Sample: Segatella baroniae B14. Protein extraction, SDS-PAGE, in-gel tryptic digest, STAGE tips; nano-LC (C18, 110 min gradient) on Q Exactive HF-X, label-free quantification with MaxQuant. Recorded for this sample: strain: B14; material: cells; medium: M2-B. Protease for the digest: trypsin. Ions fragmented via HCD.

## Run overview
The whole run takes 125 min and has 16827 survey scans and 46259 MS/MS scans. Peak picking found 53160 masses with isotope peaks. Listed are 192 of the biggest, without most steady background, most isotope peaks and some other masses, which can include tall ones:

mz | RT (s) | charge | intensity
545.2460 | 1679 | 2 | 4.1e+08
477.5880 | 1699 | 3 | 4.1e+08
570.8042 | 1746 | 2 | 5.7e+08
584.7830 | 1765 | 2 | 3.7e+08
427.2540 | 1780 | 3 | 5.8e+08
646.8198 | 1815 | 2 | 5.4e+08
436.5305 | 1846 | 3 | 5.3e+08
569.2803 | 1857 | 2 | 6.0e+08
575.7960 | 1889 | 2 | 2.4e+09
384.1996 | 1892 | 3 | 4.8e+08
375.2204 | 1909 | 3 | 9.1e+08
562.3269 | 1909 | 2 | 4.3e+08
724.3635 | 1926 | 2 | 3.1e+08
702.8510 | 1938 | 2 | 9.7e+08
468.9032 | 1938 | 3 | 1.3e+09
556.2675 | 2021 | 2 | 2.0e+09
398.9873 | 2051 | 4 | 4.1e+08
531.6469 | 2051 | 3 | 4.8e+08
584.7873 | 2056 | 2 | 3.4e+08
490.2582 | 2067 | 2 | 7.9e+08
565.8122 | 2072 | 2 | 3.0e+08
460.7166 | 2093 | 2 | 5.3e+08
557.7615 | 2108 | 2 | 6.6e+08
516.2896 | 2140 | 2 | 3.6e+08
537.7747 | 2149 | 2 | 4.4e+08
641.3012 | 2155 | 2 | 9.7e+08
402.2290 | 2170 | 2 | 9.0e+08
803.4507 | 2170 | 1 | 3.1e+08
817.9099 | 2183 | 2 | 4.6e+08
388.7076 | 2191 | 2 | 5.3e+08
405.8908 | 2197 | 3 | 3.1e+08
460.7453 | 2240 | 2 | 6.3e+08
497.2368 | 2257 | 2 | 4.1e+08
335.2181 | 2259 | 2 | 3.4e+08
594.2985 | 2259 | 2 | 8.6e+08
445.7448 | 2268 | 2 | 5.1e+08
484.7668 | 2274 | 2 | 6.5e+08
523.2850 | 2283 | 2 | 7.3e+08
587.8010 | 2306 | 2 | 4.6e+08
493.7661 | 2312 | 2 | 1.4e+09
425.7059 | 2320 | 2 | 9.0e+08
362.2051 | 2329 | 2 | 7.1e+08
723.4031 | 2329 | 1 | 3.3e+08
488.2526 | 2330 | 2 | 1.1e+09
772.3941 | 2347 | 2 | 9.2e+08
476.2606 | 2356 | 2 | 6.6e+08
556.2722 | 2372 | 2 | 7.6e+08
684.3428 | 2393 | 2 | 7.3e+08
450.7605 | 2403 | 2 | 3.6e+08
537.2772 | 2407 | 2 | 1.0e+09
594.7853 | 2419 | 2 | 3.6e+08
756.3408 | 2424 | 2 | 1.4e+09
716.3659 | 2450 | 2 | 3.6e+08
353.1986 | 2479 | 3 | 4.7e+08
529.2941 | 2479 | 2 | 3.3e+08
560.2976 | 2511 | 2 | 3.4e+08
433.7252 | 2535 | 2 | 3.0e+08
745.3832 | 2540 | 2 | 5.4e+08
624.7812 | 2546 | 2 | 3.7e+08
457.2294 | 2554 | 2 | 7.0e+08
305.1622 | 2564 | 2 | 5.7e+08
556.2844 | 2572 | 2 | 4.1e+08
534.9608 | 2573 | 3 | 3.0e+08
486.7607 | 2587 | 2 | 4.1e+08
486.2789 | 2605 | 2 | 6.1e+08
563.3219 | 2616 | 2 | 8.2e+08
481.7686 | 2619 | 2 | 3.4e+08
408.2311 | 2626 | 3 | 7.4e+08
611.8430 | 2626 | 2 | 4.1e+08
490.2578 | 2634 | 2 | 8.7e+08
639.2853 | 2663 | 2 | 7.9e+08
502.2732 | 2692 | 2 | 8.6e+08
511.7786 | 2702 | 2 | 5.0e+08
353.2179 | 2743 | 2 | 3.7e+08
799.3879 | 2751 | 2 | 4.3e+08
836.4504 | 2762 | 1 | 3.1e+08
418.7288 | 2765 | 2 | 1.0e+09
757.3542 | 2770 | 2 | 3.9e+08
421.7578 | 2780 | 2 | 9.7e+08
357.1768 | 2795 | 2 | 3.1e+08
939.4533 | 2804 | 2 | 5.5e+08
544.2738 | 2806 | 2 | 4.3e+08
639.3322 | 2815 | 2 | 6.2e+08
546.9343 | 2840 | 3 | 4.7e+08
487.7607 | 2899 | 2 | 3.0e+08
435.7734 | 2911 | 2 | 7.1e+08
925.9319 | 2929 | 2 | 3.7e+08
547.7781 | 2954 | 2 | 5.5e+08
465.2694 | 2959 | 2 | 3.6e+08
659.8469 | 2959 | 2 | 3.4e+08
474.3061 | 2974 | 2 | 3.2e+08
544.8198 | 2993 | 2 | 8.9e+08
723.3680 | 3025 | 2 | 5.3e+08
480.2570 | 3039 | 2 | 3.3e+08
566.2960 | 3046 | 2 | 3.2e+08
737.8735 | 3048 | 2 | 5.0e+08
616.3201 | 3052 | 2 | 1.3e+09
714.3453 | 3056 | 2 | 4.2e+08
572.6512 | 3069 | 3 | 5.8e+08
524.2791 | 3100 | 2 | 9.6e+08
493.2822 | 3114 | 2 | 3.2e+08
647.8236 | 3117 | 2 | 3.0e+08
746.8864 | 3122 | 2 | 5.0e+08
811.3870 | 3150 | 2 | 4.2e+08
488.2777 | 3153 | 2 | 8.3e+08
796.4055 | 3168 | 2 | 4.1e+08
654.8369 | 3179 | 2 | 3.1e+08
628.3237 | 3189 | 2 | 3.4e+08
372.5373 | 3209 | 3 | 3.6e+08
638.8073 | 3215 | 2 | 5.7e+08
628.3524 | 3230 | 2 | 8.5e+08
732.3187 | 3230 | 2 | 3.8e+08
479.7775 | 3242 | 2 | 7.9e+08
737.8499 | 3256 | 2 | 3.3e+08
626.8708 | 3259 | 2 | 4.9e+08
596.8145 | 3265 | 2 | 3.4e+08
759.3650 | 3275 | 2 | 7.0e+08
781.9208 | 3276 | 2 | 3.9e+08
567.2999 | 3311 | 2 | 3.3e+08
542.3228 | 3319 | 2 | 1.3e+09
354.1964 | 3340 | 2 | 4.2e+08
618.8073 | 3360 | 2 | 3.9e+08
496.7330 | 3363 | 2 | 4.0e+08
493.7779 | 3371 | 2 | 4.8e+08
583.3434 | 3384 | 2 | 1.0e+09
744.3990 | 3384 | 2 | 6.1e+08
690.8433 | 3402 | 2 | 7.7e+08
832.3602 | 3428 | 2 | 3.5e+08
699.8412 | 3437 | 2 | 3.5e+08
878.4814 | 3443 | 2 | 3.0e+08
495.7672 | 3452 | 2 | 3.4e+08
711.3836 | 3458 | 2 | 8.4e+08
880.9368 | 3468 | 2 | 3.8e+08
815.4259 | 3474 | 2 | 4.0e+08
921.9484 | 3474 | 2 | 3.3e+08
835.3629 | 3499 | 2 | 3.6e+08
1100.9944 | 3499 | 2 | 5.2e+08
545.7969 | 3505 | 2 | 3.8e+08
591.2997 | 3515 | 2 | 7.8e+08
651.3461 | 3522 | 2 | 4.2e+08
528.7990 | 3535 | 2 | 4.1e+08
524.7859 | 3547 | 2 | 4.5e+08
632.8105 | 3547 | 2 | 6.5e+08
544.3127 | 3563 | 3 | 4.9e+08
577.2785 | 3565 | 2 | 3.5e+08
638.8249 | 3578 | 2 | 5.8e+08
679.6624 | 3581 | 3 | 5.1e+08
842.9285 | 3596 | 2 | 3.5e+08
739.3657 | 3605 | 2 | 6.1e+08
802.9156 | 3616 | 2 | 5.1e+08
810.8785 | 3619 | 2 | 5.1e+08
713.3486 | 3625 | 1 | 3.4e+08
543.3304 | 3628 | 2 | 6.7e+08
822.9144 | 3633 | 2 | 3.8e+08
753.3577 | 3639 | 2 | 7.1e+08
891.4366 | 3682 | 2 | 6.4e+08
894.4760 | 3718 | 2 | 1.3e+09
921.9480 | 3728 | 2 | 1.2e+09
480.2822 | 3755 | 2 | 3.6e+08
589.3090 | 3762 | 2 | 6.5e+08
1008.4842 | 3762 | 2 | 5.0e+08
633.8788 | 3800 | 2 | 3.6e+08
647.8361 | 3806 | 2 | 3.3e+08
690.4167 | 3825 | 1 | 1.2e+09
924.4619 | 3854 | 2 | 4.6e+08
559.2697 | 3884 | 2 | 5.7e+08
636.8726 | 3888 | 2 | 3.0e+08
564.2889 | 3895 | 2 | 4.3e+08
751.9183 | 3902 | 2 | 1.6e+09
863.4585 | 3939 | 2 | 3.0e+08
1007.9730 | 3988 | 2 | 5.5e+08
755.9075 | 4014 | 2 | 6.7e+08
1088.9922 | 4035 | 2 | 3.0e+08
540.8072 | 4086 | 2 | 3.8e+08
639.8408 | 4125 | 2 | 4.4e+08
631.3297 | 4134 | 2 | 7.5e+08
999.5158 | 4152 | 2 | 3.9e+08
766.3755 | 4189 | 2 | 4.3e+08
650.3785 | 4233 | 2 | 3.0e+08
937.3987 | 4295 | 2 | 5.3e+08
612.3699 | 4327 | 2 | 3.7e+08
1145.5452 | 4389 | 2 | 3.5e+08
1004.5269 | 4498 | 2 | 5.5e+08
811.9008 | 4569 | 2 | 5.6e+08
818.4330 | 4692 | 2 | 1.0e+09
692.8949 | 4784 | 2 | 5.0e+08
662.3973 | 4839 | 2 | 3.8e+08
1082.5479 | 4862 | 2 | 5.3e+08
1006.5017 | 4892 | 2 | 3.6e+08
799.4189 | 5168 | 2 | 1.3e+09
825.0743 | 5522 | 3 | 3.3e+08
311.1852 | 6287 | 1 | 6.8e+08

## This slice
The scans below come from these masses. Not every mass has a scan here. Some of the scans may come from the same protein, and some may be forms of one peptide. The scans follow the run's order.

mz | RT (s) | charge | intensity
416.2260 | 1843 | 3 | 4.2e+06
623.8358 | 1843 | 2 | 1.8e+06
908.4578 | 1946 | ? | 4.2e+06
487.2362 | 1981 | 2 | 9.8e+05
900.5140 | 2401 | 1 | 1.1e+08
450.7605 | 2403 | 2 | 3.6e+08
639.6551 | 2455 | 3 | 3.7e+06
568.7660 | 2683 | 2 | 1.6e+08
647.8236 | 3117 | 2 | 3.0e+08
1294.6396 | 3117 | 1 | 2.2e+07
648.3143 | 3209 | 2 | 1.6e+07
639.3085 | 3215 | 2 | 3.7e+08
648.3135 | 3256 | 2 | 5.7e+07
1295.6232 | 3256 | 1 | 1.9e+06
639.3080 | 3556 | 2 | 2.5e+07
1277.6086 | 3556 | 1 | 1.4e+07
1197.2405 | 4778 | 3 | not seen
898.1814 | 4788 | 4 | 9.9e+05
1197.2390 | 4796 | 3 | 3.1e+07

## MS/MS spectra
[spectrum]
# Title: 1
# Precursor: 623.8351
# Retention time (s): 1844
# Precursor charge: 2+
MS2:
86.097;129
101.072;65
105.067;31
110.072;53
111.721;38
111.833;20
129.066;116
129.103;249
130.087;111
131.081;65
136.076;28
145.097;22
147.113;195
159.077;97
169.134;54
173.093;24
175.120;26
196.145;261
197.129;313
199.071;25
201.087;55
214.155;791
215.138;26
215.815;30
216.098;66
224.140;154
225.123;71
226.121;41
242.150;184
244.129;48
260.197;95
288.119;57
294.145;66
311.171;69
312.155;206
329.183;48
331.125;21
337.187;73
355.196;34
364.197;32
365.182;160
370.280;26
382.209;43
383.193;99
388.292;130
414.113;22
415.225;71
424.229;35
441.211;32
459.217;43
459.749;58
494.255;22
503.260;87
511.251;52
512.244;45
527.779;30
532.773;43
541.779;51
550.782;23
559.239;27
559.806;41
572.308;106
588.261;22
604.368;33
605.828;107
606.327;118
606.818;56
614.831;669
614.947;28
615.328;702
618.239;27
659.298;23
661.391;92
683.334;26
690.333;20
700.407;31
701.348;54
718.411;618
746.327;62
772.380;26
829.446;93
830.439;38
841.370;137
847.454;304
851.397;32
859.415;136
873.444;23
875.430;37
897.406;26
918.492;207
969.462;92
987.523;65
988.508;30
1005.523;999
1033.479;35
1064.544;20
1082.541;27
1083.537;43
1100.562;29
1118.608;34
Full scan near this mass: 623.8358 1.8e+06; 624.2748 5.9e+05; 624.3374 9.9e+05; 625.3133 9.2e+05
ID: QISAEGGTDKIK, 0.99
Annotation: 147.113: y_1; 260.197: y_2; 388.292: y_3; 604.368: y_5; 661.391: y_6; 718.411: y_7; 847.454: y_8; 424.229: y_8^2; 918.492: y_9; 459.749: y_9^2; 1005.523: y_10; 1118.608: y_11; 559.806: y_11^2; 242.150: b_2; 329.183: b_3; 1100.562: b_11; 550.782: b_11^2; 129.103: y_1-H2O; 130.087: y_1-NH3; 370.280: y_3-H2O; 829.446: y_8-H2O; 415.225: y_8-H2O^2; 494.255: y_10-H2O^2; 224.140: b_2-H2O; 225.123: b_2-NH3; 311.171: b_3-H2O; 312.155: b_3-NH3; 382.209: b_4-H2O; 383.193: b_4-NH3; 511.251: b_5-H2O; 841.370: b_9-H2O; 969.462: b_10-H2O; 1082.541: b_11-H2O; 1083.537: b_11-NH3; 541.779: b_11-H2O^2; 101.072: a_1; 214.155: a_2; 614.831: precursor-H2O^2; 615.328: precursor-NH3^2; 131.081: internal-SA-CO; 159.077: internal-SA; 173.093: internal-AE-CO; 201.087: internal-AE; 216.098: internal-GGT; 244.129: internal-DK; 288.119: internal-SAE; 331.125: internal-GGTD; 86.097: imm L/I

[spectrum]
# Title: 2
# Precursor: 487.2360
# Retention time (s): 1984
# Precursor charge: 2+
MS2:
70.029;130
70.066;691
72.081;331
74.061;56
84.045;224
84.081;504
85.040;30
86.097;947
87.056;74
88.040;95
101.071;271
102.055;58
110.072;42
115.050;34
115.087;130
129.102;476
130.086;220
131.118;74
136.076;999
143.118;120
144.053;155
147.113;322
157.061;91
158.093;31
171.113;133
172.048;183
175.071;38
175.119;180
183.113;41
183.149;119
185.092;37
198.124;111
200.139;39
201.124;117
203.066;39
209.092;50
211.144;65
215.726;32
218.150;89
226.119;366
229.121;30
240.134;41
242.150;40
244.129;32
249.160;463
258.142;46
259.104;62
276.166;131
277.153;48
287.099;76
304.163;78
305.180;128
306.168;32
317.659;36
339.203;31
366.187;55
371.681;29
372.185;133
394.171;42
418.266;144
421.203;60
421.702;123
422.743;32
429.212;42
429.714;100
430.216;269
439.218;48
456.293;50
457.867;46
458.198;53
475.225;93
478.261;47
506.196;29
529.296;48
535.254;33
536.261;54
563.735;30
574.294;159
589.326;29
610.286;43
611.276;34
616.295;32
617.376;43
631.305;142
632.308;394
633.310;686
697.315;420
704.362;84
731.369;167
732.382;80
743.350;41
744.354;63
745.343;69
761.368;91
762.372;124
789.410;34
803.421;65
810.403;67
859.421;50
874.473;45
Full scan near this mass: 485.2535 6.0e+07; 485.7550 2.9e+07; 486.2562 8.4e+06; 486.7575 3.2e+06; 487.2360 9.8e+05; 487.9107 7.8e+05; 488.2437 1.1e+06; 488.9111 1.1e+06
ID: YLSGNYEK, 0.85; or other, 0.15
Annotation: 147.113: y_1; 439.218: y_3; 610.286: y_5; 697.315: y_6; 810.403: y_7; 277.153: b_2; 421.203: b_4; 535.254: b_5; 129.102: y_1-H2O; 130.086: y_1-NH3; 258.142: y_2-H2O; 249.160: a_2; 259.104: internal-SGN; 372.185: internal-LSGN; 84.045: imm E-H2O; 84.081: imm K-NH3; 86.097: imm L/I; 87.056: imm N; 102.055: imm E; 136.076: imm Y

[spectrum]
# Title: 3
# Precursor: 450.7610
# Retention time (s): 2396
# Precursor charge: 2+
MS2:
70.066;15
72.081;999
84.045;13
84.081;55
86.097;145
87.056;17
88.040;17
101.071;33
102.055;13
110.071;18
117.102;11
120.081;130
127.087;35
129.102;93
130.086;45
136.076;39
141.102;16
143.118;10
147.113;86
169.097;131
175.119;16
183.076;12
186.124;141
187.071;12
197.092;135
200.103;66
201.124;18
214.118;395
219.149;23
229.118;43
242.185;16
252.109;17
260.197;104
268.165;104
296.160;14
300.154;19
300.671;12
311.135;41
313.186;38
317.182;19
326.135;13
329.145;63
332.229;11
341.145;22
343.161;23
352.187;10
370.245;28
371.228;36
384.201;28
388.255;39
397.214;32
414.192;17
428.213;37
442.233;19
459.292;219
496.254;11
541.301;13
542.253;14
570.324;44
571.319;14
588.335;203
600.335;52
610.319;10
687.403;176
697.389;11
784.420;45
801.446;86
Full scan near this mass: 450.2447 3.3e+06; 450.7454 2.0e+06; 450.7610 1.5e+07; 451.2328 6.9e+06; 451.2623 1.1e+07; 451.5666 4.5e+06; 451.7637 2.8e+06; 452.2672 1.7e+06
ID: VNVEAQLK, 0.99
Annotation: 147.113: y_1; 260.197: y_2; 388.255: y_3; 459.292: y_4; 588.335: y_5; 687.403: y_6; 801.446: y_7; 214.118: b_2; 313.186: b_3; 442.233: b_4; 129.102: y_1-H2O; 130.086: y_1-NH3; 242.185: y_2-H2O; 370.245: y_3-H2O; 371.228: y_3-NH3; 570.324: y_5-H2O; 784.420: y_7-NH3; 197.092: b_2-NH3; 296.160: b_3-NH3; 186.124: a_2; 200.103: internal-AQ; 201.124: internal-VE-CO; 229.118: internal-VE; 300.154: internal-VEA; 311.135: internal-EAQ-H2O; 329.145: internal-EAQ; 343.161: internal-NVE; 428.213: internal-VEAQ; 72.081: imm V; 84.045: imm E-H2O; 84.081: imm K-NH3; 86.097: imm L/I; 87.056: imm N; 101.071: imm Q; 102.055: imm E

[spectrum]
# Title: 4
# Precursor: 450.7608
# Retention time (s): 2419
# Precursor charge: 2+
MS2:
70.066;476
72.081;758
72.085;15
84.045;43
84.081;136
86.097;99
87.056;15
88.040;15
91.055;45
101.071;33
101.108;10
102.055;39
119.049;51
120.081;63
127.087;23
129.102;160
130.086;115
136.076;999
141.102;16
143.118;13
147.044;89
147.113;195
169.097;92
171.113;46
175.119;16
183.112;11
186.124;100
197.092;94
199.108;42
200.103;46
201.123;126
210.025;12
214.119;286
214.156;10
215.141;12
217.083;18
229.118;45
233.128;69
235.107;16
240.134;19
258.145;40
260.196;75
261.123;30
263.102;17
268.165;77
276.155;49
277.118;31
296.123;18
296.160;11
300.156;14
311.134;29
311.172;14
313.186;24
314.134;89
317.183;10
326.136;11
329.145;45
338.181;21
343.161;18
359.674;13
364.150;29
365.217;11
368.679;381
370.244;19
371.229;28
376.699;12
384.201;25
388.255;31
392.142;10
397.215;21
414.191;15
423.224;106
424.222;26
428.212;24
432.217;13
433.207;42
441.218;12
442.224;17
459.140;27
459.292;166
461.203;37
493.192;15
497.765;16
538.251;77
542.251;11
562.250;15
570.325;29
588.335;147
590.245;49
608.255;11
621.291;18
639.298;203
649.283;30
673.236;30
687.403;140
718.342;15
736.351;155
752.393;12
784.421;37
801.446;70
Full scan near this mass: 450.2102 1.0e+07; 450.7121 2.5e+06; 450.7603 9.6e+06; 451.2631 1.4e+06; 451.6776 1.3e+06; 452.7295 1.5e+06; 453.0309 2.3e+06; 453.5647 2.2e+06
The same precursor as scan 3 and at about the same time. Recurring here: that scan's b_3, y_1, y_2, y_3, y_4, y_5, y_6 and y_7.
ID: VNVEAQLK, 0.99
Annotation: 147.113: y_1; 260.196: y_2; 388.255: y_3; 459.292: y_4; 588.335: y_5; 687.403: y_6; 801.446: y_7; 214.119: b_2; 313.186: b_3; 129.102: y_1-H2O; 130.086: y_1-NH3; 370.244: y_3-H2O; 371.229: y_3-NH3; 570.325: y_5-H2O; 784.421: y_7-NH3; 197.092: b_2-NH3; 296.160: b_3-NH3; 424.222: b_4-H2O; 186.124: a_2; 300.156: internal-VEA; 311.134: internal-EAQ-H2O; 329.145: internal-EAQ; 343.161: internal-NVE; 428.212: internal-VEAQ; 72.081: imm V; 84.045: imm E-H2O; 84.081: imm K-NH3; 86.097: imm L/I; 87.056: imm N; 101.071: imm Q; 101.108: imm K; 102.055: imm E
Likely interfering peptide: YPTDFEK (2+), giving 261.123: b_2; 276.155: y_2; 423.224: y_3; 538.251: y_4; 639.298: y_5; 736.351: y_6

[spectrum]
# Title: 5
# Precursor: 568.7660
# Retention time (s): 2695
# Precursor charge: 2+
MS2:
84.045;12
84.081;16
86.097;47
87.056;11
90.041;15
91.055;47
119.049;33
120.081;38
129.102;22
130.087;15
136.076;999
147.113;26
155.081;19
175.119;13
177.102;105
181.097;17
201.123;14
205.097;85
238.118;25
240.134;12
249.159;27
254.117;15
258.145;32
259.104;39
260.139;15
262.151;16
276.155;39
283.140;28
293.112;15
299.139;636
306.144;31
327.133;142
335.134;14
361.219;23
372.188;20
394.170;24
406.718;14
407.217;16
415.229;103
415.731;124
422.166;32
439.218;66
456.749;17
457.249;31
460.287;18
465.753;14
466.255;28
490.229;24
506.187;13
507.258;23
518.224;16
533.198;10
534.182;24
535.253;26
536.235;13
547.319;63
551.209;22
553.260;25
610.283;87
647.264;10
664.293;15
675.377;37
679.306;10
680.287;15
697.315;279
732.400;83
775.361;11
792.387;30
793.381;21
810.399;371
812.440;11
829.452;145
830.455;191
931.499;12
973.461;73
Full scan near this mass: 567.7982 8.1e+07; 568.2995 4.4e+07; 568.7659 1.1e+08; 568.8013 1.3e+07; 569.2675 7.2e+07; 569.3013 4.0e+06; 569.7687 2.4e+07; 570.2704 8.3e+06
Relative to scan 2, the neutral mass is about 163.06 Da heavier. Shared peaks include that scan's y_1, y_3, y_5, y_6 and y_7.
ID: YYLSGNYEK, 0.99
Annotation: 147.113: y_1; 276.155: y_2; 439.218: y_3; 553.260: y_4; 610.283: y_5; 697.315: y_6; 810.399: y_7; 973.461: y_8; 327.133: b_2; 129.102: y_1-H2O; 130.087: y_1-NH3; 258.145: y_2-H2O; 535.253: y_4-H2O; 536.235: y_4-NH3; 679.306: y_6-H2O; 680.287: y_6-NH3; 792.387: y_7-H2O; 299.139: a_2; 201.123: internal-LS; 259.104: internal-SGN; 293.112: internal-YE; 335.134: internal-GNY; 372.188: internal-LSGN; 422.166: internal-SGNY; 84.045: imm E-H2O; 84.081: imm K-NH3; 86.097: imm L/I; 87.056: imm N; 136.076: imm Y
Likely interfering peptide: GFTPGQSVVSR (2+), giving 175.119: y_1; 205.097: b_2; 262.151: y_2; 306.144: b_3; 361.219: y_3; 460.287: y_4; 547.319: y_5; 675.377: y_6; 732.400: y_7; 829.452: y_8

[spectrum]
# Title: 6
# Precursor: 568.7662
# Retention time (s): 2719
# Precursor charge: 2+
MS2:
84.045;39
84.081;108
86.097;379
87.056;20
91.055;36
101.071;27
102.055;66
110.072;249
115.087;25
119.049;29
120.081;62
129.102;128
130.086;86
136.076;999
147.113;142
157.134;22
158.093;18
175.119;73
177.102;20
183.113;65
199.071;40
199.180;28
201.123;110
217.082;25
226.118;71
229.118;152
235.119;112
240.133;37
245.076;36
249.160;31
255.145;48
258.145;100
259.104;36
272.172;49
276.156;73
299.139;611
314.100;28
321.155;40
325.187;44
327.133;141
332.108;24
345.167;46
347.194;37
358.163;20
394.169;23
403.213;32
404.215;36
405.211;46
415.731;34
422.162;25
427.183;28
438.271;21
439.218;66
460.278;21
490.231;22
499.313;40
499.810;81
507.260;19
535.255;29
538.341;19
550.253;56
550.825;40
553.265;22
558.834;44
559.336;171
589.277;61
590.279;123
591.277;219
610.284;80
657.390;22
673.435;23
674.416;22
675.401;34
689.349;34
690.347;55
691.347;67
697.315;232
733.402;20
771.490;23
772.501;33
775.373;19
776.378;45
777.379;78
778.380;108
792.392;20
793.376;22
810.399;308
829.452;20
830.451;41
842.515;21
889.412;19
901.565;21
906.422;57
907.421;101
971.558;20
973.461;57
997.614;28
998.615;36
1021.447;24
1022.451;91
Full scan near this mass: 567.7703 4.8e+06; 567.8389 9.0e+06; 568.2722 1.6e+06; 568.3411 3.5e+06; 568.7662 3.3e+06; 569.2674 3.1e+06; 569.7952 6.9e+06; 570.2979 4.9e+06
Same precursor as scan 5 and at about the same time. Recurring here: that scan's y_1, y_2, y_3, y_4, y_5, y_6, y_7 and y_8.
ID: YYLSGNYEK, 0.99
Annotation: 147.113: y_1; 276.156: y_2; 439.218: y_3; 553.265: y_4; 610.284: y_5; 697.315: y_6; 810.399: y_7; 973.461: y_8; 327.133: b_2; 129.102: y_1-H2O; 130.086: y_1-NH3; 258.145: y_2-H2O; 535.255: y_4-H2O; 792.392: y_7-H2O; 793.376: y_7-NH3; 299.139: a_2; 183.113: internal-LS-H2O; 201.123: internal-LS; 259.104: internal-SGN; 84.045: imm E-H2O; 84.081: imm K-NH3; 86.097: imm L/I; 87.056: imm N; 102.055: imm E; 136.076: imm Y

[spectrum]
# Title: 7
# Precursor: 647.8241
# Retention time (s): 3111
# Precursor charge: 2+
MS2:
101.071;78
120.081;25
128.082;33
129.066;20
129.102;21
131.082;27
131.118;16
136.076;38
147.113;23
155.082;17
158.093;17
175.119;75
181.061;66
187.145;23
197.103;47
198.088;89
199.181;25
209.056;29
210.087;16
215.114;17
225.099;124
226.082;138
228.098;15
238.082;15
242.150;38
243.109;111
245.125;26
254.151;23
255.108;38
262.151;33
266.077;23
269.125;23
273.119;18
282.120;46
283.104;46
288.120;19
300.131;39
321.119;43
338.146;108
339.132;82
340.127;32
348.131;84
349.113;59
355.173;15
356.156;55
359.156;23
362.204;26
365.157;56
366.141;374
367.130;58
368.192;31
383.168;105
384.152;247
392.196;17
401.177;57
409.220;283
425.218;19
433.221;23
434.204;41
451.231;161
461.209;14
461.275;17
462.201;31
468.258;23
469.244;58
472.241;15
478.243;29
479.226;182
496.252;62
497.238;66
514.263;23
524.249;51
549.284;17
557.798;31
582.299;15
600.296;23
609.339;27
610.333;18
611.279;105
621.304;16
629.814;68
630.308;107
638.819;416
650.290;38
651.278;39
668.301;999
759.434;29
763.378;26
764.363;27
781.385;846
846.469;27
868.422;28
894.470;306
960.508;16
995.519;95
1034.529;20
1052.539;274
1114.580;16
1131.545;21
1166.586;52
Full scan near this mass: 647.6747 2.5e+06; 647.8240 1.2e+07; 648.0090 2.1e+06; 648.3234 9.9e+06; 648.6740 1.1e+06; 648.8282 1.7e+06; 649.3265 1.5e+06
ID: QNGTIIGSDFSR, 0.99
Annotation: 175.119: y_1; 262.151: y_2; 409.220: y_3; 524.249: y_4; 611.279: y_5; 668.301: y_6; 781.385: y_7; 894.470: y_8; 995.519: y_9; 1052.539: y_10; 1166.586: y_11; 243.109: b_2; 300.131: b_3; 401.177: b_4; 514.263: b_5; 158.093: y_1-NH3; 245.125: y_2-NH3; 392.196: y_3-NH3; 650.290: y_6-H2O; 651.278: y_6-NH3; 763.378: y_7-H2O; 764.363: y_7-NH3; 1034.529: y_10-H2O; 225.099: b_2-H2O; 226.082: b_2-NH3; 282.120: b_3-H2O; 283.104: b_3-NH3; 383.168: b_4-H2O; 384.152: b_4-NH3; 496.252: b_5-H2O; 497.238: b_5-NH3; 609.339: b_6-H2O; 868.422: b_9-H2O; 101.071: a_1; 215.114: a_2; 638.819: precursor-H2O^2; 255.108: internal-NGT-H2O; 273.119: internal-NGT; 120.081: imm F

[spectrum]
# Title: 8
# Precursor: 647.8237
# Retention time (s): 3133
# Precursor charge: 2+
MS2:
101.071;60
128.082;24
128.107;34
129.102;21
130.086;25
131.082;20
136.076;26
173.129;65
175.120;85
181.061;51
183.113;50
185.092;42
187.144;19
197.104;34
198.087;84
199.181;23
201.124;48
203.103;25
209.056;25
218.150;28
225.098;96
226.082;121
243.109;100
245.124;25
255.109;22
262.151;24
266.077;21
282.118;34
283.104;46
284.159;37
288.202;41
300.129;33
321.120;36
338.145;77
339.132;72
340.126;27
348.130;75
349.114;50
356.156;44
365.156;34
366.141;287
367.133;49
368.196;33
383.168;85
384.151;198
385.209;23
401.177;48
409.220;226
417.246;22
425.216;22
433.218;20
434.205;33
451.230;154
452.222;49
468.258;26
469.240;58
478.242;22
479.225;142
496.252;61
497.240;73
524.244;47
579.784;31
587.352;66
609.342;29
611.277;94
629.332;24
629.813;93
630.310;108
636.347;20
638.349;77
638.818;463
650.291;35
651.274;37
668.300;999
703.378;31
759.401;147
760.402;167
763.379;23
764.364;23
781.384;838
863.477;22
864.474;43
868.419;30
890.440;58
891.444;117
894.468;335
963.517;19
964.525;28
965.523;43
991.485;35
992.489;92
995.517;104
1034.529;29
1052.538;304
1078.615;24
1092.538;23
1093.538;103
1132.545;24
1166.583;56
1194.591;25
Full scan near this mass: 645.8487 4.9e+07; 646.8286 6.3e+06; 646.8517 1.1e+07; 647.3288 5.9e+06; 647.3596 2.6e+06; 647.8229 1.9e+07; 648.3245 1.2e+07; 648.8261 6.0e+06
The same precursor as scan 7 and at about the same time. The peaks in common include scan 7's y_4, y_5, y_6, y_7, y_8, y_9, y_10 and y_11.
ID: QNGTIIGSDFSR, 0.99
Annotation: 175.120: y_1; 262.151: y_2; 409.220: y_3; 524.244: y_4; 611.277: y_5; 668.300: y_6; 781.384: y_7; 894.468: y_8; 995.517: y_9; 1052.538: y_10; 1166.583: y_11; 243.109: b_2; 300.129: b_3; 401.177: b_4; 245.124: y_2-NH3; 650.291: y_6-H2O; 651.274: y_6-NH3; 763.379: y_7-H2O; 764.364: y_7-NH3; 1034.529: y_10-H2O; 225.098: b_2-H2O; 226.082: b_2-NH3; 282.118: b_3-H2O; 283.104: b_3-NH3; 383.168: b_4-H2O; 384.151: b_4-NH3; 496.252: b_5-H2O; 497.240: b_5-NH3; 609.342: b_6-H2O; 868.419: b_9-H2O; 101.071: a_1; 638.818: precursor-H2O^2

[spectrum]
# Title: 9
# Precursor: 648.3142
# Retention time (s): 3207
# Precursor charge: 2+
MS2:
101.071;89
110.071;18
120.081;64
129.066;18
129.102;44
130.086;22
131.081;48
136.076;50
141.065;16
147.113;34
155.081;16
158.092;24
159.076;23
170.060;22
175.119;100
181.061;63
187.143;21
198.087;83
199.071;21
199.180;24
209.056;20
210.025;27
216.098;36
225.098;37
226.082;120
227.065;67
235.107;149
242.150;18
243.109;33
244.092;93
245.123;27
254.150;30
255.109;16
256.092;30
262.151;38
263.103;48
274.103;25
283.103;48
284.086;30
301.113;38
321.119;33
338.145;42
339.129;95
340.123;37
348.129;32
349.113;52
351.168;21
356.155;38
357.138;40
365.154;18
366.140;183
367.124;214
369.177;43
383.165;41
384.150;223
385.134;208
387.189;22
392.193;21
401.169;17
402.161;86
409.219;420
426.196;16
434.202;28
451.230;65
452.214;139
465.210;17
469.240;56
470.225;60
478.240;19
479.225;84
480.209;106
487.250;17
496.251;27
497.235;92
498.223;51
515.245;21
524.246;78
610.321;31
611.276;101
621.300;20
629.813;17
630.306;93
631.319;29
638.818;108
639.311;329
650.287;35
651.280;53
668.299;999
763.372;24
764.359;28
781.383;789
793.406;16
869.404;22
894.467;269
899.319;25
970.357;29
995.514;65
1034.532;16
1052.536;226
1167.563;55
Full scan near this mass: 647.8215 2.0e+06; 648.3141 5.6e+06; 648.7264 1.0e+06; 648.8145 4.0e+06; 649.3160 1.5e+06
Relative to scan 7, the neutral mass is about 0.98 Da heavier. Shared peaks include that scan's y_3, y_4, y_5, y_6, y_7, y_8, y_9 and y_10. Shifted by that mass: scan 7's b_2 to 244.092, b_3 to 301.113, b_4 to 402.161, b_5 to 515.245, y_11 to 1167.563.
ID: QN[Deamidated]GTIIGSDFSR, 0.99
Annotation: 175.119: y_1; 262.151: y_2; 409.219: y_3; 524.246: y_4; 611.276: y_5; 668.299: y_6; 781.383: y_7; 894.467: y_8; 995.514: y_9; 1052.536: y_10; 1167.563: y_11; 244.092: b_2; 301.113: b_3; 402.161: b_4; 515.245: b_5; 158.092: y_1-NH3; 245.123: y_2-NH3; 392.193: y_3-NH3; 650.287: y_6-H2O; 763.372: y_7-H2O; 764.359: y_7-NH3; 1034.532: y_10-H2O; 226.082: b_2-H2O; 227.065: b_2-NH3; 283.103: b_3-H2O; 284.086: b_3-NH3; 384.150: b_4-H2O; 385.134: b_4-NH3; 497.235: b_5-H2O; 498.223: b_5-NH3; 610.321: b_6-H2O; 869.404: b_9-H2O; 101.071: a_1; 216.098: a_2; 487.250: a_5; 639.311: precursor-H2O^2; 131.081: internal-GT-CO; 141.065: internal-GT-H2O; 159.076: internal-GT; 235.107: internal-FS; 256.092: internal-N[Deamidated]GT-H2O; 263.103: internal-DF; 274.103: internal-N[Deamidated]GT; 387.189: internal-N[Deamidated]GTI; 120.081: imm F

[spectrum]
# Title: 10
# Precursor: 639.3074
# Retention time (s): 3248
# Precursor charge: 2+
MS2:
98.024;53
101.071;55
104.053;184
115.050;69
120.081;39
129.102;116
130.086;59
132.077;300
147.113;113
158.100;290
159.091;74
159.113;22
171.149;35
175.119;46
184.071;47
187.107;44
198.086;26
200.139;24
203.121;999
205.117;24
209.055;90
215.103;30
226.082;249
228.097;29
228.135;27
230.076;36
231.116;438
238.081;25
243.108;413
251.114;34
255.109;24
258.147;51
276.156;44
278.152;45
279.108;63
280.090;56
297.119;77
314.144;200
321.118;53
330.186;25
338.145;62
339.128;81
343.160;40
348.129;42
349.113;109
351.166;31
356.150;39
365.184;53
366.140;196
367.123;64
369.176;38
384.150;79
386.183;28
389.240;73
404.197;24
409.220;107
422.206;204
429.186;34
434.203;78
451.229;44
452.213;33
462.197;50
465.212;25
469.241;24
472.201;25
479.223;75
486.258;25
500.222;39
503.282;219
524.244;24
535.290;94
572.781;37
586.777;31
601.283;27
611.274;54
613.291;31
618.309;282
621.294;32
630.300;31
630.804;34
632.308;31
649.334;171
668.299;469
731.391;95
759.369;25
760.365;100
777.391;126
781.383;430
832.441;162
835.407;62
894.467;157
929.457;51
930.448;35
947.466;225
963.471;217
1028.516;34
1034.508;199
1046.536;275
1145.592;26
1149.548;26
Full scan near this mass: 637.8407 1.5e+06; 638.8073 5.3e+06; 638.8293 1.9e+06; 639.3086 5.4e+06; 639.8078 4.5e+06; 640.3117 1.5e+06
Compared with scan 8, this peptide measures about 17.03 Da lighter. Shared peaks include scan 8's y_1, y_3, y_4, y_5, y_6, y_7 and y_8. Shifted by that mass: that scan's b_2 to 226.082, b_4 to 384.150.
ID: [Gln->pyro-Glu]-QNGTIIGSDFSR, 0.99
Annotation: 175.119: y_1; 409.220: y_3; 524.244: y_4; 611.274: y_5; 668.299: y_6; 781.383: y_7; 894.467: y_8; 226.082: b_2; 384.150: b_4; 1149.548: y_11-NH3; 209.055: b_2-NH3; 366.140: b_4-H2O; 367.123: b_4-NH3; 479.223: b_5-H2O; 649.334: b_7-H2O; 198.086: a_2; 255.109: a_3; 630.300: precursor-H2O^2; 101.071: imm Q; 120.081: imm F; 630.804: precursor-H2O^2+i
Likely interfering peptide: NQAWQNIGSMK (2+), giving 147.113: y_1; 243.108: b_2; 278.152: y_2; 314.144: b_3; 365.184: y_3; 422.206: y_4; 500.222: b_4; 535.290: y_5; 777.391: y_7; 963.471: y_8; 1034.508: y_9

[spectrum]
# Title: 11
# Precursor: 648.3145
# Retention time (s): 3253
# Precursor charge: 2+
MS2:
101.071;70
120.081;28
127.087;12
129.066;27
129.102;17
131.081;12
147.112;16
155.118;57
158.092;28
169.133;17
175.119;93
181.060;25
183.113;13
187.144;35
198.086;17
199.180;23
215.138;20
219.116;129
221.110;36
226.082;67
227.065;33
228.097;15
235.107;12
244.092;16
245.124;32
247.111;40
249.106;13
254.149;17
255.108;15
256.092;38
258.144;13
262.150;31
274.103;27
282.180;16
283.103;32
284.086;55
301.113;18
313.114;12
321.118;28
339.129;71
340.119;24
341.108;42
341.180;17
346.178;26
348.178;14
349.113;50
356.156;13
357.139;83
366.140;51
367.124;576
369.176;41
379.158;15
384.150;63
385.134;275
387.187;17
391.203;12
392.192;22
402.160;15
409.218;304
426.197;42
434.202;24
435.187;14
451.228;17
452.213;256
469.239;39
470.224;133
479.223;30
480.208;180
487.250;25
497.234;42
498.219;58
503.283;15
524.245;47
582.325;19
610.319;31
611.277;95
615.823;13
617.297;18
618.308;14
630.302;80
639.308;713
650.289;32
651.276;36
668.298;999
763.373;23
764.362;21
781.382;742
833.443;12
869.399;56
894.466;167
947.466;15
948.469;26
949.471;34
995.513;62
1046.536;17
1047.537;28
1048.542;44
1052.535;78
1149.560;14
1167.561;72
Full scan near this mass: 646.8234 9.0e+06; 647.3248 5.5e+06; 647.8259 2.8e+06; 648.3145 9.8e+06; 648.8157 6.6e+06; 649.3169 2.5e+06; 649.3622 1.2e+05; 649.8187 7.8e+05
Same precursor as scan 9. The peaks in common include that scan's y_4, y_5, y_6, y_7, y_8, y_9, y_10 and y_11.
ID: QN[Deamidated]GTIIGSDFSR, 0.99
Annotation: 175.119: y_1; 262.150: y_2; 409.218: y_3; 524.245: y_4; 611.277: y_5; 668.298: y_6; 781.382: y_7; 894.466: y_8; 995.513: y_9; 1052.535: y_10; 1167.561: y_11; 244.092: b_2; 301.113: b_3; 402.160: b_4; 158.092: y_1-NH3; 245.124: y_2-NH3; 392.192: y_3-NH3; 650.289: y_6-H2O; 651.276: y_6-NH3; 763.373: y_7-H2O; 764.362: y_7-NH3; 1149.560: y_11-H2O; 226.082: b_2-H2O; 227.065: b_2-NH3; 283.103: b_3-H2O; 284.086: b_3-NH3; 384.150: b_4-H2O; 385.134: b_4-NH3; 497.234: b_5-H2O; 498.219: b_5-NH3; 610.319: b_6-H2O; 869.399: b_9-H2O; 101.071: a_1; 639.308: precursor-H2O^2; 187.144: internal-TI-CO; 215.138: internal-TI; 235.107: internal-FS; 256.092: internal-N[Deamidated]GT-H2O; 258.144: internal-IGS; 274.103: internal-N[Deamidated]GT; 387.187: internal-N[Deamidated]GTI; 120.081: imm F

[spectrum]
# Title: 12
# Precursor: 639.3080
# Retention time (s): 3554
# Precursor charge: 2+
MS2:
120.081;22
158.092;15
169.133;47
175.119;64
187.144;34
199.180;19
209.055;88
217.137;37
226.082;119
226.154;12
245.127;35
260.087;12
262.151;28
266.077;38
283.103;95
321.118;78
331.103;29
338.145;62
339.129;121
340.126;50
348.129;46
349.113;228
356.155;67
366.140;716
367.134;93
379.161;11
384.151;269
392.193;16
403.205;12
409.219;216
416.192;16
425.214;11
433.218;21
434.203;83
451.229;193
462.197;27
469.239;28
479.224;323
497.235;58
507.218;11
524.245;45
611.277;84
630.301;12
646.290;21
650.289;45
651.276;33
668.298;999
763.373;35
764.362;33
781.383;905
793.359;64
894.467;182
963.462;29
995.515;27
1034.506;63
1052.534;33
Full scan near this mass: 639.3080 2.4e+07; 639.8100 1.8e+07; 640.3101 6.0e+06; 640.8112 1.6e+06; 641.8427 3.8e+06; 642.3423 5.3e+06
The same precursor as scan 10, but 5 min later. Recurring here: scan 10's b_4, y_1, y_3, y_4, y_5, y_6, y_7 and y_8.
ID: [Gln->pyro-Glu]-QNGTIIGSDFSR, 0.99
Annotation: 175.119: y_1; 262.151: y_2; 409.219: y_3; 524.245: y_4; 611.277: y_5; 668.298: y_6; 781.383: y_7; 894.467: y_8; 995.515: y_9; 1052.534: y_10; 226.082: b_2; 283.103: b_3; 384.151: b_4; 497.235: b_5; 158.092: y_1-NH3; 245.127: y_2-NH3; 392.193: y_3-NH3; 507.218: y_4-NH3; 650.289: y_6-H2O; 651.276: y_6-NH3; 763.373: y_7-H2O; 764.362: y_7-NH3; 209.055: b_2-NH3; 266.077: b_3-NH3; 366.140: b_4-H2O; 479.224: b_5-H2O; 356.155: a_4; 469.239: a_5; 630.301: precursor-H2O^2; 260.087: internal-GSD; 120.081: imm F
Likely interfering peptide: LMAGIFQDNNR (2+), giving 403.205: y_3; 646.290: y_5; 793.359: y_6; 963.462: y_8; 1034.506: y_9

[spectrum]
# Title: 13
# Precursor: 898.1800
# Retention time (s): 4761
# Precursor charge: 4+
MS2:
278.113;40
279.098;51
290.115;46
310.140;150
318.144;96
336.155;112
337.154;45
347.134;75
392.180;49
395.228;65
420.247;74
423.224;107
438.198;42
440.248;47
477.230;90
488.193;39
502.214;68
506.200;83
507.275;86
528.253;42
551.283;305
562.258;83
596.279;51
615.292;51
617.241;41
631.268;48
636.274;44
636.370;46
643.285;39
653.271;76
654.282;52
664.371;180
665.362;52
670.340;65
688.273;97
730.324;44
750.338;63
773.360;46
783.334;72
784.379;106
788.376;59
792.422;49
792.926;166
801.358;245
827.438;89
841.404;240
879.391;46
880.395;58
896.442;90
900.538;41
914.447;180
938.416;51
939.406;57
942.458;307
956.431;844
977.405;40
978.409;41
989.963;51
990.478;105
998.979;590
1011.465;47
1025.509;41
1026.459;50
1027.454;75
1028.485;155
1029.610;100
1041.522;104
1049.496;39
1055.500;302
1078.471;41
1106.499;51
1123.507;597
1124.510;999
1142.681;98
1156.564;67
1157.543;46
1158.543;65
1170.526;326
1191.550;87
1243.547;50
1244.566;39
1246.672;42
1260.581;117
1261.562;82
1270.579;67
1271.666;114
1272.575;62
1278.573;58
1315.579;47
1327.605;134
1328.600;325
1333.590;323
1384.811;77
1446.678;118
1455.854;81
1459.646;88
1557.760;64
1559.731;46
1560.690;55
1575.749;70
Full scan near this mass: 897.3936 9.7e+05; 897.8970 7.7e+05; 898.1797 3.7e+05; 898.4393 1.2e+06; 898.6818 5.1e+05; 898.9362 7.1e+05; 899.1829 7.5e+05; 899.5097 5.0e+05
ID: LADSDEGLINYSLTTPPDIQIYDVDGNYSSVSK, 0.99
Annotation: 420.247: y_4; 507.275: y_5; 670.340: y_6; 784.379: y_7; 841.404: y_8; 956.431: y_9; 1055.500: y_10; 528.253: y_10^2; 1170.526: y_11; 1333.590: y_12; 1446.678: y_13; 998.979: y_18^2; 1049.496: y_19^2; 1156.564: y_21^2; 502.214: b_5; 688.273: b_7; 801.358: b_8; 914.447: b_9; 1028.485: b_10; 1191.550: b_11; 1278.573: b_12; 938.416: y_9-H2O; 939.406: y_9-NH3; 1315.579: y_12-H2O; 989.963: y_18-H2O^2; 896.442: b_9-H2O; 1011.465: b_10-NH3; 1260.581: b_12-H2O; 1261.562: b_12-NH3; 1575.749: b_15-H2O; 278.113: internal-NY; 279.098: internal-YD; 310.140: internal-PPD; 392.180: internal-IYD; 423.224: internal-PPDI; 551.283: internal-PPDIQ
Likely interfering peptide: SFTMGFPFEC[Carbamidomethyl]ISNEK (2+), giving 336.155: b_3; 477.230: y_4; 879.391: y_7; 1026.459: y_8; 1123.507: y_9; 1270.579: y_10; 1327.605: y_11

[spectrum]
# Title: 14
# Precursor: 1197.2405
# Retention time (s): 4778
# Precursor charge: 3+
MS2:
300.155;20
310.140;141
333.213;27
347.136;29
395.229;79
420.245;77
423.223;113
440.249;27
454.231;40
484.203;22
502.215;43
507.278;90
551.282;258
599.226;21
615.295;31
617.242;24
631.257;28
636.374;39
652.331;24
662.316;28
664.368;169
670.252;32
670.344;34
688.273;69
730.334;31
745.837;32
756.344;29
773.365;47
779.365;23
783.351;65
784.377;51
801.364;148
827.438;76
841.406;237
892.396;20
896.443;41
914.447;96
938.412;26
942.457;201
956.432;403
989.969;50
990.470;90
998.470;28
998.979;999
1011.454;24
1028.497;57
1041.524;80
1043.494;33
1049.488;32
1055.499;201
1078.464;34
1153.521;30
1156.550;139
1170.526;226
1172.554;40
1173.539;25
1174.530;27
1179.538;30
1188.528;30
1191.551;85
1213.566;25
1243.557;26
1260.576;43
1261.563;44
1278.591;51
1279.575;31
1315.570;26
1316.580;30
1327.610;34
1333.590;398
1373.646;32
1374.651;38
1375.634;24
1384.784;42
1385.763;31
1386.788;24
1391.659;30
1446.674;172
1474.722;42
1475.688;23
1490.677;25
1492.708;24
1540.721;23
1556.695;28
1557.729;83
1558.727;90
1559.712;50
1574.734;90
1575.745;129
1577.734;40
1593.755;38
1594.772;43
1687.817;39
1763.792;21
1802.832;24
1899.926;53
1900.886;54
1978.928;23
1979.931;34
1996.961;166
The same neutral mass as scan 13, in a different charge state and at about the same time. Recurring here: that scan's y_7, y_8, y_9, y_10, y_11, y_12, y_13 and y_18^2.
ID: LADSDEGLINYSLTTPPDIQIYDVDGNYSSVSK, 0.99
Annotation: 333.213: y_3; 420.245: y_4; 507.278: y_5; 670.344: y_6; 784.377: y_7; 841.406: y_8; 956.432: y_9; 1055.499: y_10; 1170.526: y_11; 1333.590: y_12; 1446.674: y_13; 1574.734: y_14; 1687.817: y_15; 1802.832: y_16; 1996.961: y_18; 998.979: y_18^2; 300.155: b_3; 502.215: b_5; 631.257: b_6; 688.273: b_7; 801.364: b_8; 914.447: b_9; 1028.497: b_10; 1191.551: b_11; 1278.591: b_12; 1391.659: b_13; 1492.708: b_14; 1593.755: b_15; 652.331: y_6-H2O; 938.412: y_9-H2O; 1315.570: y_12-H2O; 1978.928: y_18-H2O; 1979.931: y_18-NH3; 989.969: y_18-H2O^2; 990.470: y_18-NH3^2; 484.203: b_5-H2O; 783.351: b_8-H2O; 896.443: b_9-H2O; 1011.454: b_10-NH3; 1173.539: b_11-H2O; 1174.530: b_11-NH3; 1260.576: b_12-H2O; 1261.563: b_12-NH3; 1373.646: b_13-H2O; 1374.651: b_13-NH3; 1475.688: b_14-NH3; 1575.745: b_15-H2O; 773.365: a_8; 310.140: internal-PPD; 423.223: internal-PPDI; 454.231: internal-PDIQ; 551.282: internal-PPDIQ; 664.368: internal-PPDIQI; 1316.580: y_12-H2O+i

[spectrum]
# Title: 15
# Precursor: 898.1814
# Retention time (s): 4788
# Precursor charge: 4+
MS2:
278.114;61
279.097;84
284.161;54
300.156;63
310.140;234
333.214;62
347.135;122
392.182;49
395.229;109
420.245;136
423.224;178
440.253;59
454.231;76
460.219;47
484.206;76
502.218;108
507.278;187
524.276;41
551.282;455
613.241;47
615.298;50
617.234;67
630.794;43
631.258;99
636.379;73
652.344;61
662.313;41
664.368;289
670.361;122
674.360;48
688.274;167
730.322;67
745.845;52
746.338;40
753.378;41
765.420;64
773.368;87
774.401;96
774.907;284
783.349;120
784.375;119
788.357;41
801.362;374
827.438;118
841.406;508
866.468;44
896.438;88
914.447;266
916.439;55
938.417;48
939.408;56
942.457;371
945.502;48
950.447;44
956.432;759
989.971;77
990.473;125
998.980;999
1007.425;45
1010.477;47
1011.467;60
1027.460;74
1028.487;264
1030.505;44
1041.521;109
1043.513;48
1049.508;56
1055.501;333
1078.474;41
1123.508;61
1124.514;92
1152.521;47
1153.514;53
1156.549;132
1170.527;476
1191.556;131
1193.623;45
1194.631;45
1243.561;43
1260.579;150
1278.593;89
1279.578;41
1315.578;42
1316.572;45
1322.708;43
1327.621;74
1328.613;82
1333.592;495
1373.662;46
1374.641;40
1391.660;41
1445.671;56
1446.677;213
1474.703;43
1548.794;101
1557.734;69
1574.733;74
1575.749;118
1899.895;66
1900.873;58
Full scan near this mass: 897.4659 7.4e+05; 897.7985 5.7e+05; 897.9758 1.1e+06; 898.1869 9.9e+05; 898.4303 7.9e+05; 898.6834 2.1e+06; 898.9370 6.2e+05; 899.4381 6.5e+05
Same neutral mass as scan 14, in a different charge state and at about the same time. The peaks in common include scan 14's y_8, y_9, y_10, y_11, y_12, y_13, y_14 and y_18^2.
ID: LADSDEGLINYSLTTPPDIQIYDVDGNYSSVSK, 0.99
Annotation: 333.214: y_3; 420.245: y_4; 507.278: y_5; 841.406: y_8; 956.432: y_9; 1055.501: y_10; 1170.527: y_11; 1333.592: y_12; 1446.677: y_13; 1574.733: y_14; 1899.895: y_17; 950.447: y_17^2; 998.980: y_18^2; 1049.508: y_19^2; 300.156: b_3; 502.218: b_5; 631.258: b_6; 688.274: b_7; 801.362: b_8; 914.447: b_9; 1028.487: b_10; 1191.556: b_11; 1278.593: b_12; 1391.660: b_13; 938.417: y_9-H2O; 939.408: y_9-NH3; 1152.521: y_11-H2O; 1315.578: y_12-H2O; 1316.572: y_12-NH3; 989.971: y_18-H2O^2; 990.473: y_18-NH3^2; 484.206: b_5-H2O; 613.241: b_6-H2O; 783.349: b_8-H2O; 896.438: b_9-H2O; 1010.477: b_10-H2O; 1011.467: b_10-NH3; 1260.579: b_12-H2O; 1373.662: b_13-H2O; 1374.641: b_13-NH3; 1474.703: b_14-H2O; 1575.749: b_15-H2O; 773.368: a_8; 278.114: internal-NY; 279.097: internal-YD; 310.140: internal-PPD; 392.182: internal-IYD; 423.224: internal-PPDI; 454.231: internal-PDIQ; 551.282: internal-PPDIQ; 664.368: internal-PPDIQI; 1153.514: y_11-H2O+i

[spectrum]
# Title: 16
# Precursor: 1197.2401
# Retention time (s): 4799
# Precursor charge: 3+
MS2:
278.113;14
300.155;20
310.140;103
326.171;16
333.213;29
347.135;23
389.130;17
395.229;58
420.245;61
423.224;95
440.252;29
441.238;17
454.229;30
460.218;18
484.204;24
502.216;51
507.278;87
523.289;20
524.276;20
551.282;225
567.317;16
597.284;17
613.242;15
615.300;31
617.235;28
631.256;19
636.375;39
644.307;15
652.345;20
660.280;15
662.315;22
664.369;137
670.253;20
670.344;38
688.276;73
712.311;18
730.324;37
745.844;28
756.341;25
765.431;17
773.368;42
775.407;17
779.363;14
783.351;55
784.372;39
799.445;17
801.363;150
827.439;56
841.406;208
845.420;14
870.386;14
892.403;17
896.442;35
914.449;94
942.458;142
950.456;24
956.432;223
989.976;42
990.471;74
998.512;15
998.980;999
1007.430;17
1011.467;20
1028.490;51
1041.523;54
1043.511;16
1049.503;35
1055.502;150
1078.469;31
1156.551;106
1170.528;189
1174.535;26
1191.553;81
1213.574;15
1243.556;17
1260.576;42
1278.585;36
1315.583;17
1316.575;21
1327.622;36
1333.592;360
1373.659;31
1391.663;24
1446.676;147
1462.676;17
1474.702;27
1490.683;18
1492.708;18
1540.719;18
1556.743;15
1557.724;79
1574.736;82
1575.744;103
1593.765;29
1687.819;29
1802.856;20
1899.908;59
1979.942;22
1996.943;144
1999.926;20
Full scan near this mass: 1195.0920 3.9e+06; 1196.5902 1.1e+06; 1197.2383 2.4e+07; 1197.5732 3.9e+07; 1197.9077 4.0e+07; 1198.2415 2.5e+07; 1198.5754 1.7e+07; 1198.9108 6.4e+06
The same precursor as scan 14 and at about the same time. Shared peaks include scan 14's y_11, y_12, y_13, y_14, y_15, y_16, y_18 and y_18^2.
ID: LADSDEGLINYSLTTPPDIQIYDVDGNYSSVSK, 0.99
Annotation: 333.213: y_3; 420.245: y_4; 507.278: y_5; 670.344: y_6; 841.406: y_8; 956.432: y_9; 1055.502: y_10; 1170.528: y_11; 1333.592: y_12; 1446.676: y_13; 1574.736: y_14; 1687.819: y_15; 1802.856: y_16; 1899.908: y_17; 950.456: y_17^2; 1996.943: y_18; 998.980: y_18^2; 1049.503: y_19^2; 300.155: b_3; 502.216: b_5; 631.256: b_6; 688.276: b_7; 801.363: b_8; 914.449: b_9; 1028.490: b_10; 1191.553: b_11; 1278.585: b_12; 1391.663: b_13; 1492.708: b_14; 1593.765: b_15; 1315.583: y_12-H2O; 1316.575: y_12-NH3; 779.363: y_14-NH3^2; 989.976: y_18-H2O^2; 990.471: y_18-NH3^2; 484.204: b_5-H2O; 613.242: b_6-H2O; 783.351: b_8-H2O; 896.442: b_9-H2O; 1011.467: b_10-NH3; 1174.535: b_11-NH3; 1260.576: b_12-H2O; 1373.659: b_13-H2O; 1474.702: b_14-H2O; 1575.744: b_15-H2O; 660.280: a_7; 773.368: a_8; 278.113: internal-NY; 310.140: internal-PPD; 326.171: internal-PDI; 389.130: internal-ADSD; 423.224: internal-PPDI; 454.229: internal-PDIQ; 551.282: internal-PPDIQ; 567.317: internal-PDIQI; 664.369: internal-PPDIQI

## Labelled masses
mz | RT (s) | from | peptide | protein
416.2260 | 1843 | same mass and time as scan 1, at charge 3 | QISAEGGTDKIK | TonB-dependent receptor, plug (D8DY14)
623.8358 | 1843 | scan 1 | QISAEGGTDKIK | TonB-dependent receptor, plug (D8DY14)
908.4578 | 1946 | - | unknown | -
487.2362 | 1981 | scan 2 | YLSGNYEK | TonB-dependent receptor, plug (D8DY14)
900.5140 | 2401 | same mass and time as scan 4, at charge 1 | VNVEAQLK | TonB-dependent receptor, plug (D8DY14)
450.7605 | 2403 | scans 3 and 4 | VNVEAQLK | TonB-dependent receptor, plug (D8DY14)
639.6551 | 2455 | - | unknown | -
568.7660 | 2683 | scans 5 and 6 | YYLSGNYEK | TonB-dependent receptor, plug (D8DY14)
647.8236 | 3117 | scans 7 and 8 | QNGTIIGSDFSR | TonB-dependent receptor, plug (D8DY14)
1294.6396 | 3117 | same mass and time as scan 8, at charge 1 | QNGTIIGSDFSR | TonB-dependent receptor, plug (D8DY14)
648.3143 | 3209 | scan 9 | QN[Deamidated]GTIIGSDFSR | TonB-dependent receptor, plug (D8DY14)
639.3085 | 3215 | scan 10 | [Gln->pyro-Glu]-QNGTIIGSDFSR | TonB-dependent receptor, plug (D8DY14)
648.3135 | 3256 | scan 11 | QN[Deamidated]GTIIGSDFSR | TonB-dependent receptor, plug (D8DY14)
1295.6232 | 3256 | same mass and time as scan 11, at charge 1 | QN[Deamidated]GTIIGSDFSR | TonB-dependent receptor, plug (D8DY14)
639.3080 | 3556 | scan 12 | [Gln->pyro-Glu]-QNGTIIGSDFSR | TonB-dependent receptor, plug (D8DY14)
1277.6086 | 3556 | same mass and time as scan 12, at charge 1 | [Gln->pyro-Glu]-QNGTIIGSDFSR | TonB-dependent receptor, plug (D8DY14)
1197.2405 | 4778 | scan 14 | LADSDEGLINYSLTTPPDIQIYDVDGNYSSVSK | TonB-dependent receptor, plug (D8DY14)
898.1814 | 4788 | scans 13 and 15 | LADSDEGLINYSLTTPPDIQIYDVDGNYSSVSK | TonB-dependent receptor, plug (D8DY14)
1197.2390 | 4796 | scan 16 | LADSDEGLINYSLTTPPDIQIYDVDGNYSSVSK | TonB-dependent receptor, plug (D8DY14)

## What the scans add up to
- Scans 1, 2, 3, 4, 5, 6, 7, 8, 9, 10, 11, 12, 13, 14, 15 and 16: 6 peptides of TonB-dependent receptor, plug (PBR_0363, D8DY14, Segatella baroniae). These scans cover residues 335-367, 372-379 and 399-431 of its 1084 residues.